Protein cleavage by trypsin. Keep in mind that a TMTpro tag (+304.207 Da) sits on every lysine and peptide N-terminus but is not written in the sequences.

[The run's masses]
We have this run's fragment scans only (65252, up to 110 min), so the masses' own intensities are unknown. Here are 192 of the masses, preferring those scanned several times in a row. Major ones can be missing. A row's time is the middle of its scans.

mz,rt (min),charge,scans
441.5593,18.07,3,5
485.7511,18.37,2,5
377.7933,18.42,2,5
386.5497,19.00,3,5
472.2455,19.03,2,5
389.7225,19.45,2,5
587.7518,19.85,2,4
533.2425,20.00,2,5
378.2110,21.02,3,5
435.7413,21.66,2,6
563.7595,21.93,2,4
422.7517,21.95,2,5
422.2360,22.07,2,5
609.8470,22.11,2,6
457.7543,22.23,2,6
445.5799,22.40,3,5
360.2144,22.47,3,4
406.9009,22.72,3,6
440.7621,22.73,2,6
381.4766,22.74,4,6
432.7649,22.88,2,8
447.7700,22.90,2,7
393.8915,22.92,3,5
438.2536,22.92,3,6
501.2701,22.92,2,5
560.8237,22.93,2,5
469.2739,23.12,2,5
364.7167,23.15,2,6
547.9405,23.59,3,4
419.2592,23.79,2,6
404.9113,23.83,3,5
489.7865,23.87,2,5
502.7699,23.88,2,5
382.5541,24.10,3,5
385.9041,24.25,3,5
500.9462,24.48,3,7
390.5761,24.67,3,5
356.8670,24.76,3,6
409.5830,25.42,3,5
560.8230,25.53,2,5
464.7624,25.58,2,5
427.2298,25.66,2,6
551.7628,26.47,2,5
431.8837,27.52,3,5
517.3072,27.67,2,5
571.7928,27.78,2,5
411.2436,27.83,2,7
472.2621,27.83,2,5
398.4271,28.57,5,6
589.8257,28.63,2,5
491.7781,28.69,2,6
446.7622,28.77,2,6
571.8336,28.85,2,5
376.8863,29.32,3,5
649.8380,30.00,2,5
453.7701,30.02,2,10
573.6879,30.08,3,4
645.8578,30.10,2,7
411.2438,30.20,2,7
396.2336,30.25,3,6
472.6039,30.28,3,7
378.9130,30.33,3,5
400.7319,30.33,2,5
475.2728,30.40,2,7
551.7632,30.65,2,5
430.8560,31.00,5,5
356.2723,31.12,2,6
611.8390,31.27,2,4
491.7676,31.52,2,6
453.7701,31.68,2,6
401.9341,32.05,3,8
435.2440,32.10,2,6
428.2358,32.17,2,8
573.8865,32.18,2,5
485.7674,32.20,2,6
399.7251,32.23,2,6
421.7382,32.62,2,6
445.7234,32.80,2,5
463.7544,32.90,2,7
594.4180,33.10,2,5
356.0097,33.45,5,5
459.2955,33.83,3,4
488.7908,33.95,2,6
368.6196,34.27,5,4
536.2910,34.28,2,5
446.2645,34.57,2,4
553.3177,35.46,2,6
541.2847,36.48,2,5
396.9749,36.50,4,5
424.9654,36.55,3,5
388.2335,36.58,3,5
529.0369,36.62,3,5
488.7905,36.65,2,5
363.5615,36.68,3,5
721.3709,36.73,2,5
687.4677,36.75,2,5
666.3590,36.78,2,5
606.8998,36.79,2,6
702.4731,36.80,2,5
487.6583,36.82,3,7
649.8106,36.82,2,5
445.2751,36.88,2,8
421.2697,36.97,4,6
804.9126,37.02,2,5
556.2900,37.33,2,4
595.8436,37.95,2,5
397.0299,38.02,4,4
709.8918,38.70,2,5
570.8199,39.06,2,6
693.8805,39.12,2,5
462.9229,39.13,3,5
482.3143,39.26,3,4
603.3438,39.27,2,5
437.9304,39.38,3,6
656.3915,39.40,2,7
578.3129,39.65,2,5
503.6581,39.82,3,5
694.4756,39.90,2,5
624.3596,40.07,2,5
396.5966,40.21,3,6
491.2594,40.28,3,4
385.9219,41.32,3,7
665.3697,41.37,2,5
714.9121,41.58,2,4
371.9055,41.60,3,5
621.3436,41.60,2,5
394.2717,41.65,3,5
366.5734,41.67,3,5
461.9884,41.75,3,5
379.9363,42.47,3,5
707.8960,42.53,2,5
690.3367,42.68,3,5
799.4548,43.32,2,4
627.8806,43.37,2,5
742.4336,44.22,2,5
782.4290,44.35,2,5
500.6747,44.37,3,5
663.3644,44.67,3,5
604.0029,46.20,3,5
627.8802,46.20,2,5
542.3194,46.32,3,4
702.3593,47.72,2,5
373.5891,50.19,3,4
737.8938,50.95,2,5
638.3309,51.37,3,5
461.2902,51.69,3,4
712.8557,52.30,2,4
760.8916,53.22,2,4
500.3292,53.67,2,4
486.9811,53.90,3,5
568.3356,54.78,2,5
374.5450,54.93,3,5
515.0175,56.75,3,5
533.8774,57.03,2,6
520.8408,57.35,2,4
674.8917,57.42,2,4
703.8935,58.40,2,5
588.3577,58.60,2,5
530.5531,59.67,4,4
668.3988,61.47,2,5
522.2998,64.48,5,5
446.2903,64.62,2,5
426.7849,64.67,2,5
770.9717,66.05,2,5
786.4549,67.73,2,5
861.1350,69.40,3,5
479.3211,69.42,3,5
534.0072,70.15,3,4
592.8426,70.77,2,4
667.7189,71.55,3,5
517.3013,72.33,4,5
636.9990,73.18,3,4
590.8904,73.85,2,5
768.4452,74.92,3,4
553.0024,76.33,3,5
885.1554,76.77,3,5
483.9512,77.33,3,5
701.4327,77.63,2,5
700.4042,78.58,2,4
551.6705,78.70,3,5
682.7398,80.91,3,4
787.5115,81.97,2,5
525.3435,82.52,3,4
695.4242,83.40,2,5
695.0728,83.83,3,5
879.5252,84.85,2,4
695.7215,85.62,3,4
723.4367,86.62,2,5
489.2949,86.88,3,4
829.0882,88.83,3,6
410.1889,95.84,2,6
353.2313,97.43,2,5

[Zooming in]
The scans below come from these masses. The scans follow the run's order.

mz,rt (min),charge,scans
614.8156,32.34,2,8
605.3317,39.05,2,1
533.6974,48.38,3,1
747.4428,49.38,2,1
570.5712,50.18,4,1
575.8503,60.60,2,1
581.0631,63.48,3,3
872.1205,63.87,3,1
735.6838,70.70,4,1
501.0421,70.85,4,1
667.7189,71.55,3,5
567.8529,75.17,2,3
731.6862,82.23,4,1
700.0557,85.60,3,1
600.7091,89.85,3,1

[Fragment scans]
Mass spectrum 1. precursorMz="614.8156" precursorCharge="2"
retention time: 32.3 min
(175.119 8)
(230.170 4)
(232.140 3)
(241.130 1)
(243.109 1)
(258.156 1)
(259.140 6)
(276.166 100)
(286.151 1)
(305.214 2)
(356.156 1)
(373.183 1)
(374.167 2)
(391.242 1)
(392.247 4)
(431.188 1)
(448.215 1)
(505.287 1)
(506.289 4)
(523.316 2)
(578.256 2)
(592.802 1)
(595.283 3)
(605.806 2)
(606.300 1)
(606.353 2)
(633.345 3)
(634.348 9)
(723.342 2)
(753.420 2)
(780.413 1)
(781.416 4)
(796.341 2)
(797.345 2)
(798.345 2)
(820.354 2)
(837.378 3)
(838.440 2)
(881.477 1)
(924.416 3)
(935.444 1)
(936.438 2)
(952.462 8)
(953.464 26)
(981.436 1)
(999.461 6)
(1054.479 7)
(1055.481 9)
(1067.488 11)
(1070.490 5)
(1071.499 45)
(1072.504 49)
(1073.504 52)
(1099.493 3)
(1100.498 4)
Matched peaks: 175.119 y1+ +R | 276.166 y2+ +T | 448.215 y4+ +GD | 595.283 y5+ +F | 723.342 y6+ +Q | 837.378 y7+ +N | 392.247 b1+ +S | 506.289 b2+ +N | 634.348 b3+ +Q | 781.416 b4+ +F | 838.440 b5+ +G | 953.464 b6+ +D | 258.156 y2-H2O+ | 259.140 y2-NH3+ | 373.183 y3-H2O+ | 374.167 y3-NH3+ | 431.188 y4-NH3+ | 578.256 y5-NH3+ | 820.354 y7-NH3+ | 936.438 b6-NH3+ | 606.353 a3+ | 753.420 a4+ | 605.806 prec-H2O++ | 606.300 prec-NH3++ | 243.109 internal NQ | 305.214 intact tag
Match: SNQFGDTR
How sure: confident

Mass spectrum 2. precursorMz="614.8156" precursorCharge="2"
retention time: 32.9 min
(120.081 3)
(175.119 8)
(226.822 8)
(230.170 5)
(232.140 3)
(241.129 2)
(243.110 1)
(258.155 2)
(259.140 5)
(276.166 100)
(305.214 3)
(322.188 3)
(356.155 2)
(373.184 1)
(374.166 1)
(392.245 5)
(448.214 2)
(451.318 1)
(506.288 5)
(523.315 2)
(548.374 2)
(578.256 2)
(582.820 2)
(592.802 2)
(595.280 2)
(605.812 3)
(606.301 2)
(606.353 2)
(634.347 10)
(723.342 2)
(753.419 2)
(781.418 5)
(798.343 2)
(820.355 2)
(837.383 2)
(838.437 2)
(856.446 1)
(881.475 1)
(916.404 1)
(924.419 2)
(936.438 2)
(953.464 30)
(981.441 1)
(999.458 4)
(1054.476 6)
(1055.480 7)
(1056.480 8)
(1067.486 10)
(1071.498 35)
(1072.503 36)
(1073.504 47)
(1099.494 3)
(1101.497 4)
The same precursor as scan 1. Shared peaks include scan 1's b5+, b6+, y1+, y2+, y4+, y5+, y6+ and y7+.
Matched peaks: 175.119 y1+ +R | 276.166 y2+ +T | 448.214 y4+ +GD | 595.280 y5+ +F | 723.342 y6+ +Q | 837.383 y7+ +N | 392.245 b1+ +S | 506.288 b2+ +N | 634.347 b3+ +Q | 781.418 b4+ +F | 838.437 b5+ +G | 953.464 b6+ +D | 258.155 y2-H2O+ | 259.140 y2-NH3+ | 373.184 y3-H2O+ | 374.166 y3-NH3+ | 578.256 y5-NH3+ | 820.355 y7-NH3+ | 936.438 b6-NH3+ | 606.353 a3+ | 753.419 a4+ | 605.812 prec-H2O++ | 606.301 prec-NH3++ | 243.110 internal NQ | 120.081 imm. F | 305.214 intact tag
Match: SNQFGDTR
How sure: confident

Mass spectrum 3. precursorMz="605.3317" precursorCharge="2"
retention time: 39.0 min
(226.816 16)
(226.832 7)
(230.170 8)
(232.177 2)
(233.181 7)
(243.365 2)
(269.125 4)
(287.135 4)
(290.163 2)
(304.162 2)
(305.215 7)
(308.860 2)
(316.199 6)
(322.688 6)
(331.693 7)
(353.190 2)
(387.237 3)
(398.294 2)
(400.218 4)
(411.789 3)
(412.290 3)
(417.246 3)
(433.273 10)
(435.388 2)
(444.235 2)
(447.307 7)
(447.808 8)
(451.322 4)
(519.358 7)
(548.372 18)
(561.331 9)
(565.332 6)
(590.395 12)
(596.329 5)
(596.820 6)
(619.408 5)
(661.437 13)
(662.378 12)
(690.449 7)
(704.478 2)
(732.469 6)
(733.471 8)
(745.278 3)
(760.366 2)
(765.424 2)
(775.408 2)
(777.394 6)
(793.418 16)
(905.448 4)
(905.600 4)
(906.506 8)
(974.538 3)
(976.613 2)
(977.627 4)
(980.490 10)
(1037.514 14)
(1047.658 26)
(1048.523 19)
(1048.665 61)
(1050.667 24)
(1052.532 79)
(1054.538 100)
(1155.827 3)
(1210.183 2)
Matched peaks: 304.162 y2+ +ER | 417.246 y3+ +L | 777.394 y6+ +QTM | 433.273 b1+ +Q | 561.331 b2+ +Q | 662.378 b3+ +T | 793.418 b4+ +M | 906.506 b5+ +L | 287.135 y2-NH3+ | 400.218 y3-NH3+ | 760.366 y6-NH3+ | 775.408 b4-H2O+ | 765.424 a4+ | 596.329 prec-H2O++ | 596.820 prec-NH3++ | 305.215 intact tag
Match: QQTMLER
How sure: probable

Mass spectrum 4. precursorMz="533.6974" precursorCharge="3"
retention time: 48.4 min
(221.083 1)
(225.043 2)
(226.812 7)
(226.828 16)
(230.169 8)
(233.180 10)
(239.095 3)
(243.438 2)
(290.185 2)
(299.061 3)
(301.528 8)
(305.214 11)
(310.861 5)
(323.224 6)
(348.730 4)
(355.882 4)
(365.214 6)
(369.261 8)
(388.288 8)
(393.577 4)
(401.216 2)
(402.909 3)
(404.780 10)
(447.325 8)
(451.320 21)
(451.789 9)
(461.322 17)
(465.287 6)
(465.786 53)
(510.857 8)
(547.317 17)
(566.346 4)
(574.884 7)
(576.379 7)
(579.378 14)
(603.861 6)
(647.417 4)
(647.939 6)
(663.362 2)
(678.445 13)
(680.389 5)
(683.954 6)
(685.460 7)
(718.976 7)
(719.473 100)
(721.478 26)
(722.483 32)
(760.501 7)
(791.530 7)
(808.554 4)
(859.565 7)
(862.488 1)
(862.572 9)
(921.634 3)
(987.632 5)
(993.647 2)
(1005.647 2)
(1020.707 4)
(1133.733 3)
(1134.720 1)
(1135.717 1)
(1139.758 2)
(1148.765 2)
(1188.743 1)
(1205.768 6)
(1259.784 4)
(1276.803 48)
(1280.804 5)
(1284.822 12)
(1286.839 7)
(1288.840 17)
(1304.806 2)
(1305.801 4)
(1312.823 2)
Matched peaks: 451.320 y1+ +K | 678.445 y4+ +AGV | 791.530 y5+ +L | 862.572 y6+ +A | 369.261 b1++ +K | 808.554 b2+ +A | 404.780 b2++ | 921.634 b3+ +L | 461.322 b3++ | 1148.765 b6+ +AGV | 574.884 b6++ | 305.214 intact tag
Match: KALAGVK
How sure: probable

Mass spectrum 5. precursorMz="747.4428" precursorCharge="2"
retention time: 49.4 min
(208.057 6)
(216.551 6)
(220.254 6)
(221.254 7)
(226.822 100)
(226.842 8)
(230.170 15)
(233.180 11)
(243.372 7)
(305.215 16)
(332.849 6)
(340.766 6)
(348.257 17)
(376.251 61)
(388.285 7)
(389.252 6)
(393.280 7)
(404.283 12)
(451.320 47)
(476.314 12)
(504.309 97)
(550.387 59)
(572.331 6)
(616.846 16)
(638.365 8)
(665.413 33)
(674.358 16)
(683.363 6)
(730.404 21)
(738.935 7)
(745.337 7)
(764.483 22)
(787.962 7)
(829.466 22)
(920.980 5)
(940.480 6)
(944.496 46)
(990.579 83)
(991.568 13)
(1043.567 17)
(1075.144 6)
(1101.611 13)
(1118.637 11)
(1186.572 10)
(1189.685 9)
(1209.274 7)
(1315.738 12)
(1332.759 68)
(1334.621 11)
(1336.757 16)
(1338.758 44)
Matched peaks: 451.320 y1+ +K | 550.387 y2+ +V | 665.413 y3+ +D | 764.483 y4+ +V | 990.579 y6+ +PE | 1118.637 y7+ +Q | 376.251 b1+ +A | 504.309 b2+ +Q | 730.404 b4+ +PE | 829.466 b5+ +V | 944.496 b6+ +D | 1043.567 b7+ +V | 1101.611 y7-NH3+ | 348.257 a1+ | 476.314 a2+ | 738.935 prec-NH3++ | 305.215 intact tag
Match: AQPEVDVK
How sure: confident

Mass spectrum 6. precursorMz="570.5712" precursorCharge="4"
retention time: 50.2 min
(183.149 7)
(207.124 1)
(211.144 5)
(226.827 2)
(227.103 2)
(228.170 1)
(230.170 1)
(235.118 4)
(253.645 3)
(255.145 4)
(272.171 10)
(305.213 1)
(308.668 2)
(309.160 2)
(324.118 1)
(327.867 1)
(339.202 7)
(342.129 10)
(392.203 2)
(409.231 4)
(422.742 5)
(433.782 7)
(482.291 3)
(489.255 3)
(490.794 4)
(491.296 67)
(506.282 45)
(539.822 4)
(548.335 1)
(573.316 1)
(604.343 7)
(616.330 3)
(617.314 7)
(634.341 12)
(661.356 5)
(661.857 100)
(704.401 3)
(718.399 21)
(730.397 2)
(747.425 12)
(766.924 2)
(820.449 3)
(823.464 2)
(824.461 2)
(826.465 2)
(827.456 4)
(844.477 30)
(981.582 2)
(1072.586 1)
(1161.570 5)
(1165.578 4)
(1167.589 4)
Matched peaks: 272.171 y2+ +PR | 409.231 y3+ +H | 506.282 y4+ +P | 253.645 y4++ | 634.341 y5+ +Q | 747.425 y6+ +L | 844.477 y7+ +P | 422.742 y7++ | 1072.586 y9+ +DI | 433.782 b2++ +EK | 981.582 b3+ +D | 491.296 b3++ | 539.822 b4++ +P | 604.343 b5++ +E | 661.857 b6++ +D | 718.399 b7++ +I | 766.924 b8++ +P | 823.464 b9++ +L | 255.145 y2-NH3+ | 392.203 y3-NH3+ | 489.255 y4-NH3+ | 617.314 y5-NH3+ | 309.160 y5-NH3++ | 730.397 y6-NH3+ | 827.456 y7-NH3+ | 482.291 b3-H2O++ | 183.149 internal IP-CO | 207.124 internal PH-CO | 211.144 internal IP | 227.103 internal PE | 235.118 internal PH | 324.118 internal DPE-H2O | 339.202 internal PLQ | 342.129 internal DPE | 548.335 internal KD | 573.316 internal PLQPH | 305.213 intact tag
Match: EKDPEDIPLQPHPR
How sure: confident

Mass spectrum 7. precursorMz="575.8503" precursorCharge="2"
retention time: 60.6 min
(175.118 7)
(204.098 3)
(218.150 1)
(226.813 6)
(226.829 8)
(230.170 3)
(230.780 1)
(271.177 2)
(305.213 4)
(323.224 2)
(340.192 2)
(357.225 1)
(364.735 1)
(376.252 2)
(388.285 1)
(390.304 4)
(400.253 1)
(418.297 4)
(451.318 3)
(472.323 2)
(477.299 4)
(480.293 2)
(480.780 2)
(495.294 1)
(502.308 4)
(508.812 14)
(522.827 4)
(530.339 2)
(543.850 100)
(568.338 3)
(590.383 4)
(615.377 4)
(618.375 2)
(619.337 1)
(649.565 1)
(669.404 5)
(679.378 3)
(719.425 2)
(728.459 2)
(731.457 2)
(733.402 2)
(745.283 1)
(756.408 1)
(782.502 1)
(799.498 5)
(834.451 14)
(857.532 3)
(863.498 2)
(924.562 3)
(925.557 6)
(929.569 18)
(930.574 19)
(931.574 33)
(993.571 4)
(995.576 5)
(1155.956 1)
Matched peaks: 175.118 y1+ +R | 472.323 y4+ +LAL | 733.402 y7+ +GGM[Oxidation] | 418.297 b1+ +I | 679.378 b4+ +GGM[Oxidation] | 863.498 b6+ +LA | 271.177 y2-NH3+ | 669.404 y7-CH4SO+ | 615.377 b4-CH4SO+ | 728.459 b5-CH4SO+ | 799.498 b6-CH4SO+ | 390.304 a1+ | 543.850 prec-CH4SO++ | 305.213 intact tag
Match: IGGM[Oxidation]LALR
How sure: probable

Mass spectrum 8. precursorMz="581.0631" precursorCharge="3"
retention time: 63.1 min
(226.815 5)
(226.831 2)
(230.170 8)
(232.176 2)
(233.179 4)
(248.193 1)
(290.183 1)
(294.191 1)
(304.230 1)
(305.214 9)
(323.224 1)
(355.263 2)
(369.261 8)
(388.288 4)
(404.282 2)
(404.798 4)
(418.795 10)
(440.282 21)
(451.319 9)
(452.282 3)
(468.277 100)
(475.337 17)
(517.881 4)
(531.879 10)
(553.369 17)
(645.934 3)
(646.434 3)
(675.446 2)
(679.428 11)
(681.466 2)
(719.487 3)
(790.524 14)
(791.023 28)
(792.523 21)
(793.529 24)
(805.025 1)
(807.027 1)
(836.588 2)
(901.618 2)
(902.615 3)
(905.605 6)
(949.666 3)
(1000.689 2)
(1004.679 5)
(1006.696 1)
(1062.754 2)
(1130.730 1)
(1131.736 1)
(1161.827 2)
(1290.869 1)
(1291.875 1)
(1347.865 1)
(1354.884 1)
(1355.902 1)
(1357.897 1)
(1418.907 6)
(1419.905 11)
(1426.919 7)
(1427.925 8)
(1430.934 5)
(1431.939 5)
Matched peaks: 451.319 y1+ +K | 679.428 y3+ +VE | 792.523 y4+ +I | 905.605 y5+ +L | 1004.679 y6+ +V | 369.261 b1++ +K | 836.588 b2+ +V | 418.795 b2++ | 949.666 b3+ +L | 475.337 b3++ | 1062.754 b4+ +I | 531.879 b4++ | 1161.827 b5+ +V | 1290.869 b6+ +E | 645.934 b6++ | 305.214 intact tag | 646.434 b6++ isotope | 1291.875 b6+ isotope
Match: KVLIVEK
How sure: probable

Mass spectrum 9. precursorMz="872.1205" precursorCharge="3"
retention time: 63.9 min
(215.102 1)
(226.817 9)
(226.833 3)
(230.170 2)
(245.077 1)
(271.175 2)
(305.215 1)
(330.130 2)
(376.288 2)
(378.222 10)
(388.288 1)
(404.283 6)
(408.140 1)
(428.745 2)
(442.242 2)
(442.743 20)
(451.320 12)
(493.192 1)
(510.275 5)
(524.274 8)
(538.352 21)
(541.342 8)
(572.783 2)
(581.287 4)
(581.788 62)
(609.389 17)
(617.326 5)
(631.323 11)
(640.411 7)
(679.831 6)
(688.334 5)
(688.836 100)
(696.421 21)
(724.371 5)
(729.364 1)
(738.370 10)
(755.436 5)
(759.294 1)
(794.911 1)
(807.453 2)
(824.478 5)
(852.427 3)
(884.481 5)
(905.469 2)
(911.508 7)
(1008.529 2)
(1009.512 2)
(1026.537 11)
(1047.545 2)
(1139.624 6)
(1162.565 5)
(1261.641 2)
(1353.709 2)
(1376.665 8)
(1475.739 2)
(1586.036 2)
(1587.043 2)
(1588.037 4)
Matched peaks: 451.320 y1+ +K | 538.352 y2+ +S | 609.389 y3+ +A | 696.421 y4+ +S | 824.478 y5+ +Q | 911.508 y6+ +S | 1026.537 y7+ +D | 1139.624 y8+ +I | 1353.709 y10+ +DV | 404.283 b1+ +V | 541.342 b2+ +H | 271.175 b2++ | 640.411 b3+ +V | 755.436 b4+ +D | 378.222 b4++ | 884.481 b5+ +E | 442.743 b5++ | 1047.545 b6+ +Y | 524.274 b6++ | 1162.565 b7+ +D | 581.788 b7++ | 1261.641 b8+ +V | 631.323 b8++ | 1376.665 b9+ +D | 688.836 b9++ | 1475.739 b10+ +V | 738.370 b10++ | 794.911 b11++ +I | 852.427 b12++ +D | 807.453 y5-NH3+ | 1008.529 y7-H2O+ | 1009.512 y7-NH3+ | 572.783 b7-H2O++ | 679.831 b9-H2O++ | 729.364 b10-H2O++ | 376.288 a1+ | 215.102 internal VD | 245.077 internal DE | 330.130 internal DVD | 408.140 internal DEY | 493.192 internal YDVD | 305.215 intact tag
Match: VHVDEYDVDVIDSQSASK
How sure: confident

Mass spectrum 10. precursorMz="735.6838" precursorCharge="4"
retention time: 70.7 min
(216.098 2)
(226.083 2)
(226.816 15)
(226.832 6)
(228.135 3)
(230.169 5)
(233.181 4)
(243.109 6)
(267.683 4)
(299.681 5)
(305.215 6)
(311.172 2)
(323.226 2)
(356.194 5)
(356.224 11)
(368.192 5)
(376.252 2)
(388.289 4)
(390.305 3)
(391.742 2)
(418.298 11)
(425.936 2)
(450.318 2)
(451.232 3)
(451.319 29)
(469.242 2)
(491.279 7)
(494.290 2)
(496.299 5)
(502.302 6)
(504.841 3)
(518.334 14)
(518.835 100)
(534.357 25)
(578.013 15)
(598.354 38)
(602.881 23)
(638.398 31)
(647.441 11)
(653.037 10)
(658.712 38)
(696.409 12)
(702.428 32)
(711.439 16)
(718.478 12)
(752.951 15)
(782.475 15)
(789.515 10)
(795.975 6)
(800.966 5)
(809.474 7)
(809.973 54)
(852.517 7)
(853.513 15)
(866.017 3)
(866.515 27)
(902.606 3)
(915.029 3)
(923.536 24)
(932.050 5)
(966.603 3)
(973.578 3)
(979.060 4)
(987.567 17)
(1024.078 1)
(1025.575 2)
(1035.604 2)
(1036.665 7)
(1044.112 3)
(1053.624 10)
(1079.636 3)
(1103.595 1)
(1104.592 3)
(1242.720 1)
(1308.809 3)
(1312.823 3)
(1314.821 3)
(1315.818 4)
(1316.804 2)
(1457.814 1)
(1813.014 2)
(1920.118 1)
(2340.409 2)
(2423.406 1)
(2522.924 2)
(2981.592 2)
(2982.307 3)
Matched peaks: 451.319 y1+ +K | 598.354 y2+ +M[Oxidation] | 299.681 y2++ | 711.439 y3+ +I | 356.224 y3++ | 782.475 y4+ +A | 391.742 y4++ | 853.513 y5+ +A | 966.603 y6+ +L | 376.252 b1+ +A | 491.279 b2+ +D | 1036.665 b4+ +LK | 518.835 b4++ | 602.881 b6++ +PA | 638.398 b7++ +A | 702.428 b8++ +Q | 752.951 b9++ +T | 809.973 b10++ +N | 866.515 b11++ +I | 923.536 b12++ +N | 987.567 b13++ +Q | 1044.112 b14++ +L | 1079.636 b15++ +A | 534.357 y2-CH4SO+ | 267.683 y2-CH4SO++ | 647.441 y3-CH4SO+ | 718.478 y4-CH4SO+ | 789.515 y5-CH4SO+ | 800.966 b10-H2O++ | 915.029 b12-NH3++ | 979.060 b13-NH3++ | 1035.604 b14-NH3++ | 216.098 internal TN | 228.135 internal NI | 243.109 internal NQ | 356.194 internal INQ | 368.192 internal PAAQ | 469.242 internal PAAQT | 305.215 intact tag
Match: ADLKPAAQTNINQLAAIM[Oxidation]K
How sure: confident

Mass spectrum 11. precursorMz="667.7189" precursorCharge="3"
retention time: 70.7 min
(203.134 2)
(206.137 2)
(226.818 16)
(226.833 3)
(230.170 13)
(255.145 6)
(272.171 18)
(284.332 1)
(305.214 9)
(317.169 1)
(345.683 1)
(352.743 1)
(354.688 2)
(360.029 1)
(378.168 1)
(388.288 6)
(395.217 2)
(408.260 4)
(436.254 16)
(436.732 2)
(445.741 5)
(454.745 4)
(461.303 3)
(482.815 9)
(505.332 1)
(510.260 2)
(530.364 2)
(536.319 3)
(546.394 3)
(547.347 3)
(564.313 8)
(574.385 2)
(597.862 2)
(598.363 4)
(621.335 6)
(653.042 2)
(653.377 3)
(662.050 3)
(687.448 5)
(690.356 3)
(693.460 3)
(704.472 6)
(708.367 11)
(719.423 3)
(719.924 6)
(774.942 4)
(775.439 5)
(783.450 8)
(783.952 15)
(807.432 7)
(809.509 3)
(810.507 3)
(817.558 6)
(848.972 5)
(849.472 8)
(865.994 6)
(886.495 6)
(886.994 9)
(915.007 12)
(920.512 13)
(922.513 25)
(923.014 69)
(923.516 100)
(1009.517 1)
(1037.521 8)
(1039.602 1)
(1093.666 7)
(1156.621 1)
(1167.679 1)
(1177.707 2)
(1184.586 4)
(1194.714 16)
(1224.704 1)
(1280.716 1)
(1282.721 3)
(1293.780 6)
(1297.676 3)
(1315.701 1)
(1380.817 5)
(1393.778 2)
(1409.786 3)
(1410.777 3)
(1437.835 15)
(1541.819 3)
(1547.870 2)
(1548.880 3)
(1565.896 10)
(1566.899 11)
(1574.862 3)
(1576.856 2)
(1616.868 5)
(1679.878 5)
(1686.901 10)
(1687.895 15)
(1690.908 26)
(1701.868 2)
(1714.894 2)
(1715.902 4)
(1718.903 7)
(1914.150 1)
Matched peaks: 272.171 y2+ +PR | 704.472 y3+ +K | 352.743 y3++ | 817.558 y4+ +L | 482.815 y5++ +F | 1093.666 y6+ +E | 1194.714 y7+ +T | 597.862 y7++ | 1293.780 y8+ +V | 1380.817 y9+ +S | 1437.835 y10+ +G | 719.423 y10++ | 1565.896 y11+ +Q | 783.450 y11++ | 436.254 b1+ +M | 564.313 b2+ +Q | 621.335 b3+ +G | 708.367 b4+ +S | 807.432 b5+ +V | 1037.521 b7+ +TE | 1184.586 b8+ +F | 1297.676 b9+ +L | 255.145 y2-NH3+ | 687.448 y3-NH3+ | 1547.870 y11-H2O+ | 1548.880 y11-NH3+ | 774.942 y11-NH3++ | 690.356 b4-H2O+ | 408.260 a1+ | 536.319 a2+ | 662.050 prec-NH3+++ | 378.168 internal TEF | 693.460 internal FLK | 305.214 intact tag | 775.439 y11-NH3++ isotope | 1566.899 y11+ isotope
Match: MQGSVTEFLKPR
How sure: confident

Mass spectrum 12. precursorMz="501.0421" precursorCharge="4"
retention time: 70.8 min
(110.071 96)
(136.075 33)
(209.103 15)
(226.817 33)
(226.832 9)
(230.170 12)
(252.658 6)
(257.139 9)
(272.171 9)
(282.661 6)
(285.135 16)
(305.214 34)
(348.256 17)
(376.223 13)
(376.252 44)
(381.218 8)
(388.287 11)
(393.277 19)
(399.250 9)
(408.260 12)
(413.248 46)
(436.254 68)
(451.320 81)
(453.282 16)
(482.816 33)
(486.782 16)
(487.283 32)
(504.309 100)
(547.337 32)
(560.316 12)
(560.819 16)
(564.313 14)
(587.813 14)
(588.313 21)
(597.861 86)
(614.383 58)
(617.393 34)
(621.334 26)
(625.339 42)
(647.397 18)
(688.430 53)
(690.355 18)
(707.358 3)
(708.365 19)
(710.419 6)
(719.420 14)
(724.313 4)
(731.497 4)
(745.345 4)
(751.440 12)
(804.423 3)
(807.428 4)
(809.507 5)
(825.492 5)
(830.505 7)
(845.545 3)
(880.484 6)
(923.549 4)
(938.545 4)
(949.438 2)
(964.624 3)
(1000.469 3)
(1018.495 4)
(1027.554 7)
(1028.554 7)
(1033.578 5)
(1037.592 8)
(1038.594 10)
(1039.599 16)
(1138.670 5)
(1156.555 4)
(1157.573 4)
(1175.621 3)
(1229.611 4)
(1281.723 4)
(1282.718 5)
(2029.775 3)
The same neutral mass as scan 11, at another charge and at about the same time. Shared peaks include that scan's b2+, b3+, b4+, b5+, y2+, y5++, y7++ and y10++.
Matched peaks: 272.171 y2+ +PR | 964.624 y5+ +FLK | 482.816 y5++ | 547.337 y6++ +E | 597.861 y7++ +T | 647.397 y8++ +V | 719.420 y10++ +GS | 436.254 b1+ +M | 564.313 b2+ +Q | 621.334 b3+ +G | 708.365 b4+ +S | 807.428 b5+ +V | 710.419 y10-H2O++ | 690.355 b4-H2O+ | 408.260 a1+ | 305.214 intact tag
Match: MQGSVTEFLKPR
How sure: confident
Likely interfering peptide: AQIAHFFEHYK (4+, m/z 500.53): 451.320 y1+ | 504.309 b2+ | 614.383 y2+ | 617.393 b3+ | 688.430 b4+ | 751.440 y3+ | 825.492 b5+ | 880.484 y4+ | 1027.554 y5+

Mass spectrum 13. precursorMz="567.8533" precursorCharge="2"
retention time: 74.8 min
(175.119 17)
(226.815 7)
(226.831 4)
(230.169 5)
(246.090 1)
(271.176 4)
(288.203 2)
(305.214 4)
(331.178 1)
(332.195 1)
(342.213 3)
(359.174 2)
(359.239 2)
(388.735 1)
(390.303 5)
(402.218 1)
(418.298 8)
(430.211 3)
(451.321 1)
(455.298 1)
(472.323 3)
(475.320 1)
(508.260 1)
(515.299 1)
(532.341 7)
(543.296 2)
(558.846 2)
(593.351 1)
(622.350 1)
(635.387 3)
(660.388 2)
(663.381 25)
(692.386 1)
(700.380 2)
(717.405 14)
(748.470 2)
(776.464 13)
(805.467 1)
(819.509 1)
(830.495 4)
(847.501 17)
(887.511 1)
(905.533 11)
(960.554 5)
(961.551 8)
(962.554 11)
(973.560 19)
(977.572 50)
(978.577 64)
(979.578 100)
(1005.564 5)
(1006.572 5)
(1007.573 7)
Against scan 7, the neutral mass is about 15.99 Da lighter. Shared peaks include scan 7's b1+, y1+ and y4+. Moved by the same mass: scan 7's b4+ to 663.381, b6+ to 847.501, y7+ to 717.405.
Matched peaks: 175.119 y1+ +R | 288.203 y2+ +L | 359.239 y3+ +A | 472.323 y4+ +L | 660.388 y6+ +GM | 717.405 y7+ +G | 418.298 b1+ +I | 475.320 b2+ +G | 532.341 b3+ +G | 663.381 b4+ +M | 776.464 b5+ +L | 847.501 b6+ +A | 271.176 y2-NH3+ | 342.213 y3-NH3+ | 455.298 y4-NH3+ | 700.380 y7-NH3+ | 390.303 a1+ | 635.387 a4+ | 748.470 a5+ | 819.509 a6+ | 558.846 prec-H2O++ | 246.090 internal GGM | 359.174 internal GGML | 305.214 intact tag
Match: IGGMLALR
How sure: confident

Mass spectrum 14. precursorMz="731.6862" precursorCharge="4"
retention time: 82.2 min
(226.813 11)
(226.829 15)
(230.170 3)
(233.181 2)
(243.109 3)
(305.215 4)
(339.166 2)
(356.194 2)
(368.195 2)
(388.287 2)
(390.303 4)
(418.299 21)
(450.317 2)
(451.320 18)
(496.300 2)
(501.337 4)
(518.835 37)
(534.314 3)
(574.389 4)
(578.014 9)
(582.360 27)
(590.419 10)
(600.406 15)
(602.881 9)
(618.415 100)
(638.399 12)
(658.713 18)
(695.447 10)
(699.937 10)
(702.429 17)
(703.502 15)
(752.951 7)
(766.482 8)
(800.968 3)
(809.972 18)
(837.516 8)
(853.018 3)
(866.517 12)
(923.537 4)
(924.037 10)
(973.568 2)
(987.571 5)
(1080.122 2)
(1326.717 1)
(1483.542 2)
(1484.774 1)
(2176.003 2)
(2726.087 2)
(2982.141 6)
Relative to scan 10, the neutral mass is about 15.99 Da lighter. The peaks in common include scan 10's b7++, b8++, b9++, b10++, b11++, b12++, b13++ and y1+. Shifted by that mass: scan 10's y2+ to 582.360, y3+ to 695.447, y4+ to 766.482, y5+ to 837.516.
Matched peaks: 451.320 y1+ +K | 582.360 y2+ +M | 695.447 y3+ +I | 766.482 y4+ +A | 837.516 y5+ +A | 518.835 b4++ | 602.881 b6++ +PA | 638.399 b7++ +A | 702.429 b8++ +Q | 752.951 b9++ +T | 809.972 b10++ +N | 866.517 b11++ +I | 923.537 b12++ +N | 987.571 b13++ +Q | 800.968 b10-H2O++ | 243.109 internal NQ | 356.194 internal INQ | 368.195 internal PAAQ | 305.215 intact tag
Match: ADLKPAAQTNINQLAAIMK
How sure: confident

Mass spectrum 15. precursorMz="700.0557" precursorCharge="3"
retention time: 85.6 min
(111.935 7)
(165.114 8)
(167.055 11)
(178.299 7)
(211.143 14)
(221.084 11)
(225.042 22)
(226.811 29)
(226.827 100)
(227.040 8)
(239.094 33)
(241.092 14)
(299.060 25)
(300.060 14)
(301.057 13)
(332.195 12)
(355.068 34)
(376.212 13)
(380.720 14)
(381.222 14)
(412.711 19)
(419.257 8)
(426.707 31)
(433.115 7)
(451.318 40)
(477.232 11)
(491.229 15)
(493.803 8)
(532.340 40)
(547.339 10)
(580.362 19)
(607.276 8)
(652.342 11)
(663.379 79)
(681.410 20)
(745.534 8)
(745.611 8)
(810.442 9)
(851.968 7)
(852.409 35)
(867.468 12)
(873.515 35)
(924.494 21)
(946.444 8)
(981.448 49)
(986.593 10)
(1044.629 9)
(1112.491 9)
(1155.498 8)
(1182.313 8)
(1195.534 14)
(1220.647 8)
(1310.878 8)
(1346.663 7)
Matched peaks: 451.318 y1+ +K | 580.362 y2+ +E | 681.410 y3+ +T | 810.442 y4+ +E | 867.468 y5+ +G | 924.494 y6+ +G | 419.257 b1+ +N | 532.340 b2+ +L | 663.379 b3+ +M | 873.515 b5+ +PL | 986.593 b6+ +L
Match: NLMPLLGMGGETEK
How sure: confident

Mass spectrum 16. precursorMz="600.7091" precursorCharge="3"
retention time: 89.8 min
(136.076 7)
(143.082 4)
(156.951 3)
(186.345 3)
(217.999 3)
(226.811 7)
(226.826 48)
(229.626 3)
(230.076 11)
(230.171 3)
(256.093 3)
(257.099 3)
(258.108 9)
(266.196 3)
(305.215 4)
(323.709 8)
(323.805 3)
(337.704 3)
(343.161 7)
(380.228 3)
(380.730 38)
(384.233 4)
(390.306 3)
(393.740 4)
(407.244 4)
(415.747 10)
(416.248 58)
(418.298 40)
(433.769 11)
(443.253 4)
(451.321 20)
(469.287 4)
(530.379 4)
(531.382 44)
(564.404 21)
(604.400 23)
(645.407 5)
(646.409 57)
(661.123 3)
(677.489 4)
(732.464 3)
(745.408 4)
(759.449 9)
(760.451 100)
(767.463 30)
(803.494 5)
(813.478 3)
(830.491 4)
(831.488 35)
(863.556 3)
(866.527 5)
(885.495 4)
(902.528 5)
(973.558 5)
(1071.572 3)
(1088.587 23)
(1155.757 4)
Matched peaks: 451.321 y1+ +K | 564.404 y2+ +L | 677.489 y3+ +L | 863.556 y5+ +DA | 418.298 b1+ +I | 604.400 b3+ +SV | 767.463 b4+ +Y | 866.527 b5+ +V | 390.306 a1+ | 258.108 internal ADA | 136.076 imm. Y | 305.215 intact tag
Match: ISVYVADALLK
How sure: confident

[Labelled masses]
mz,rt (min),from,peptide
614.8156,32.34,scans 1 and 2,SNQFGDTR
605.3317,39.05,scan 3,QQTMLER
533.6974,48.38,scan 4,KALAGVK
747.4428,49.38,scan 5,AQPEVDVK
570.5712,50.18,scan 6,EKDPEDIPLQPHPR
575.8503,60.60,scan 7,IGGM[Oxidation]LALR
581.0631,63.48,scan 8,KVLIVEK
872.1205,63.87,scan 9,VHVDEYDVDVIDSQSASK
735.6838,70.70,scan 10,ADLKPAAQTNINQLAAIM[Oxidation]K
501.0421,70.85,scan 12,MQGSVTEFLKPR
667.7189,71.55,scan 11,MQGSVTEFLKPR
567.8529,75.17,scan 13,IGGMLALR
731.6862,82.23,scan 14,ADLKPAAQTNINQLAAIMK
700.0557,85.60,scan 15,NLMPLLGMGGETEK
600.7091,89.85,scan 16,ISVYVADALLK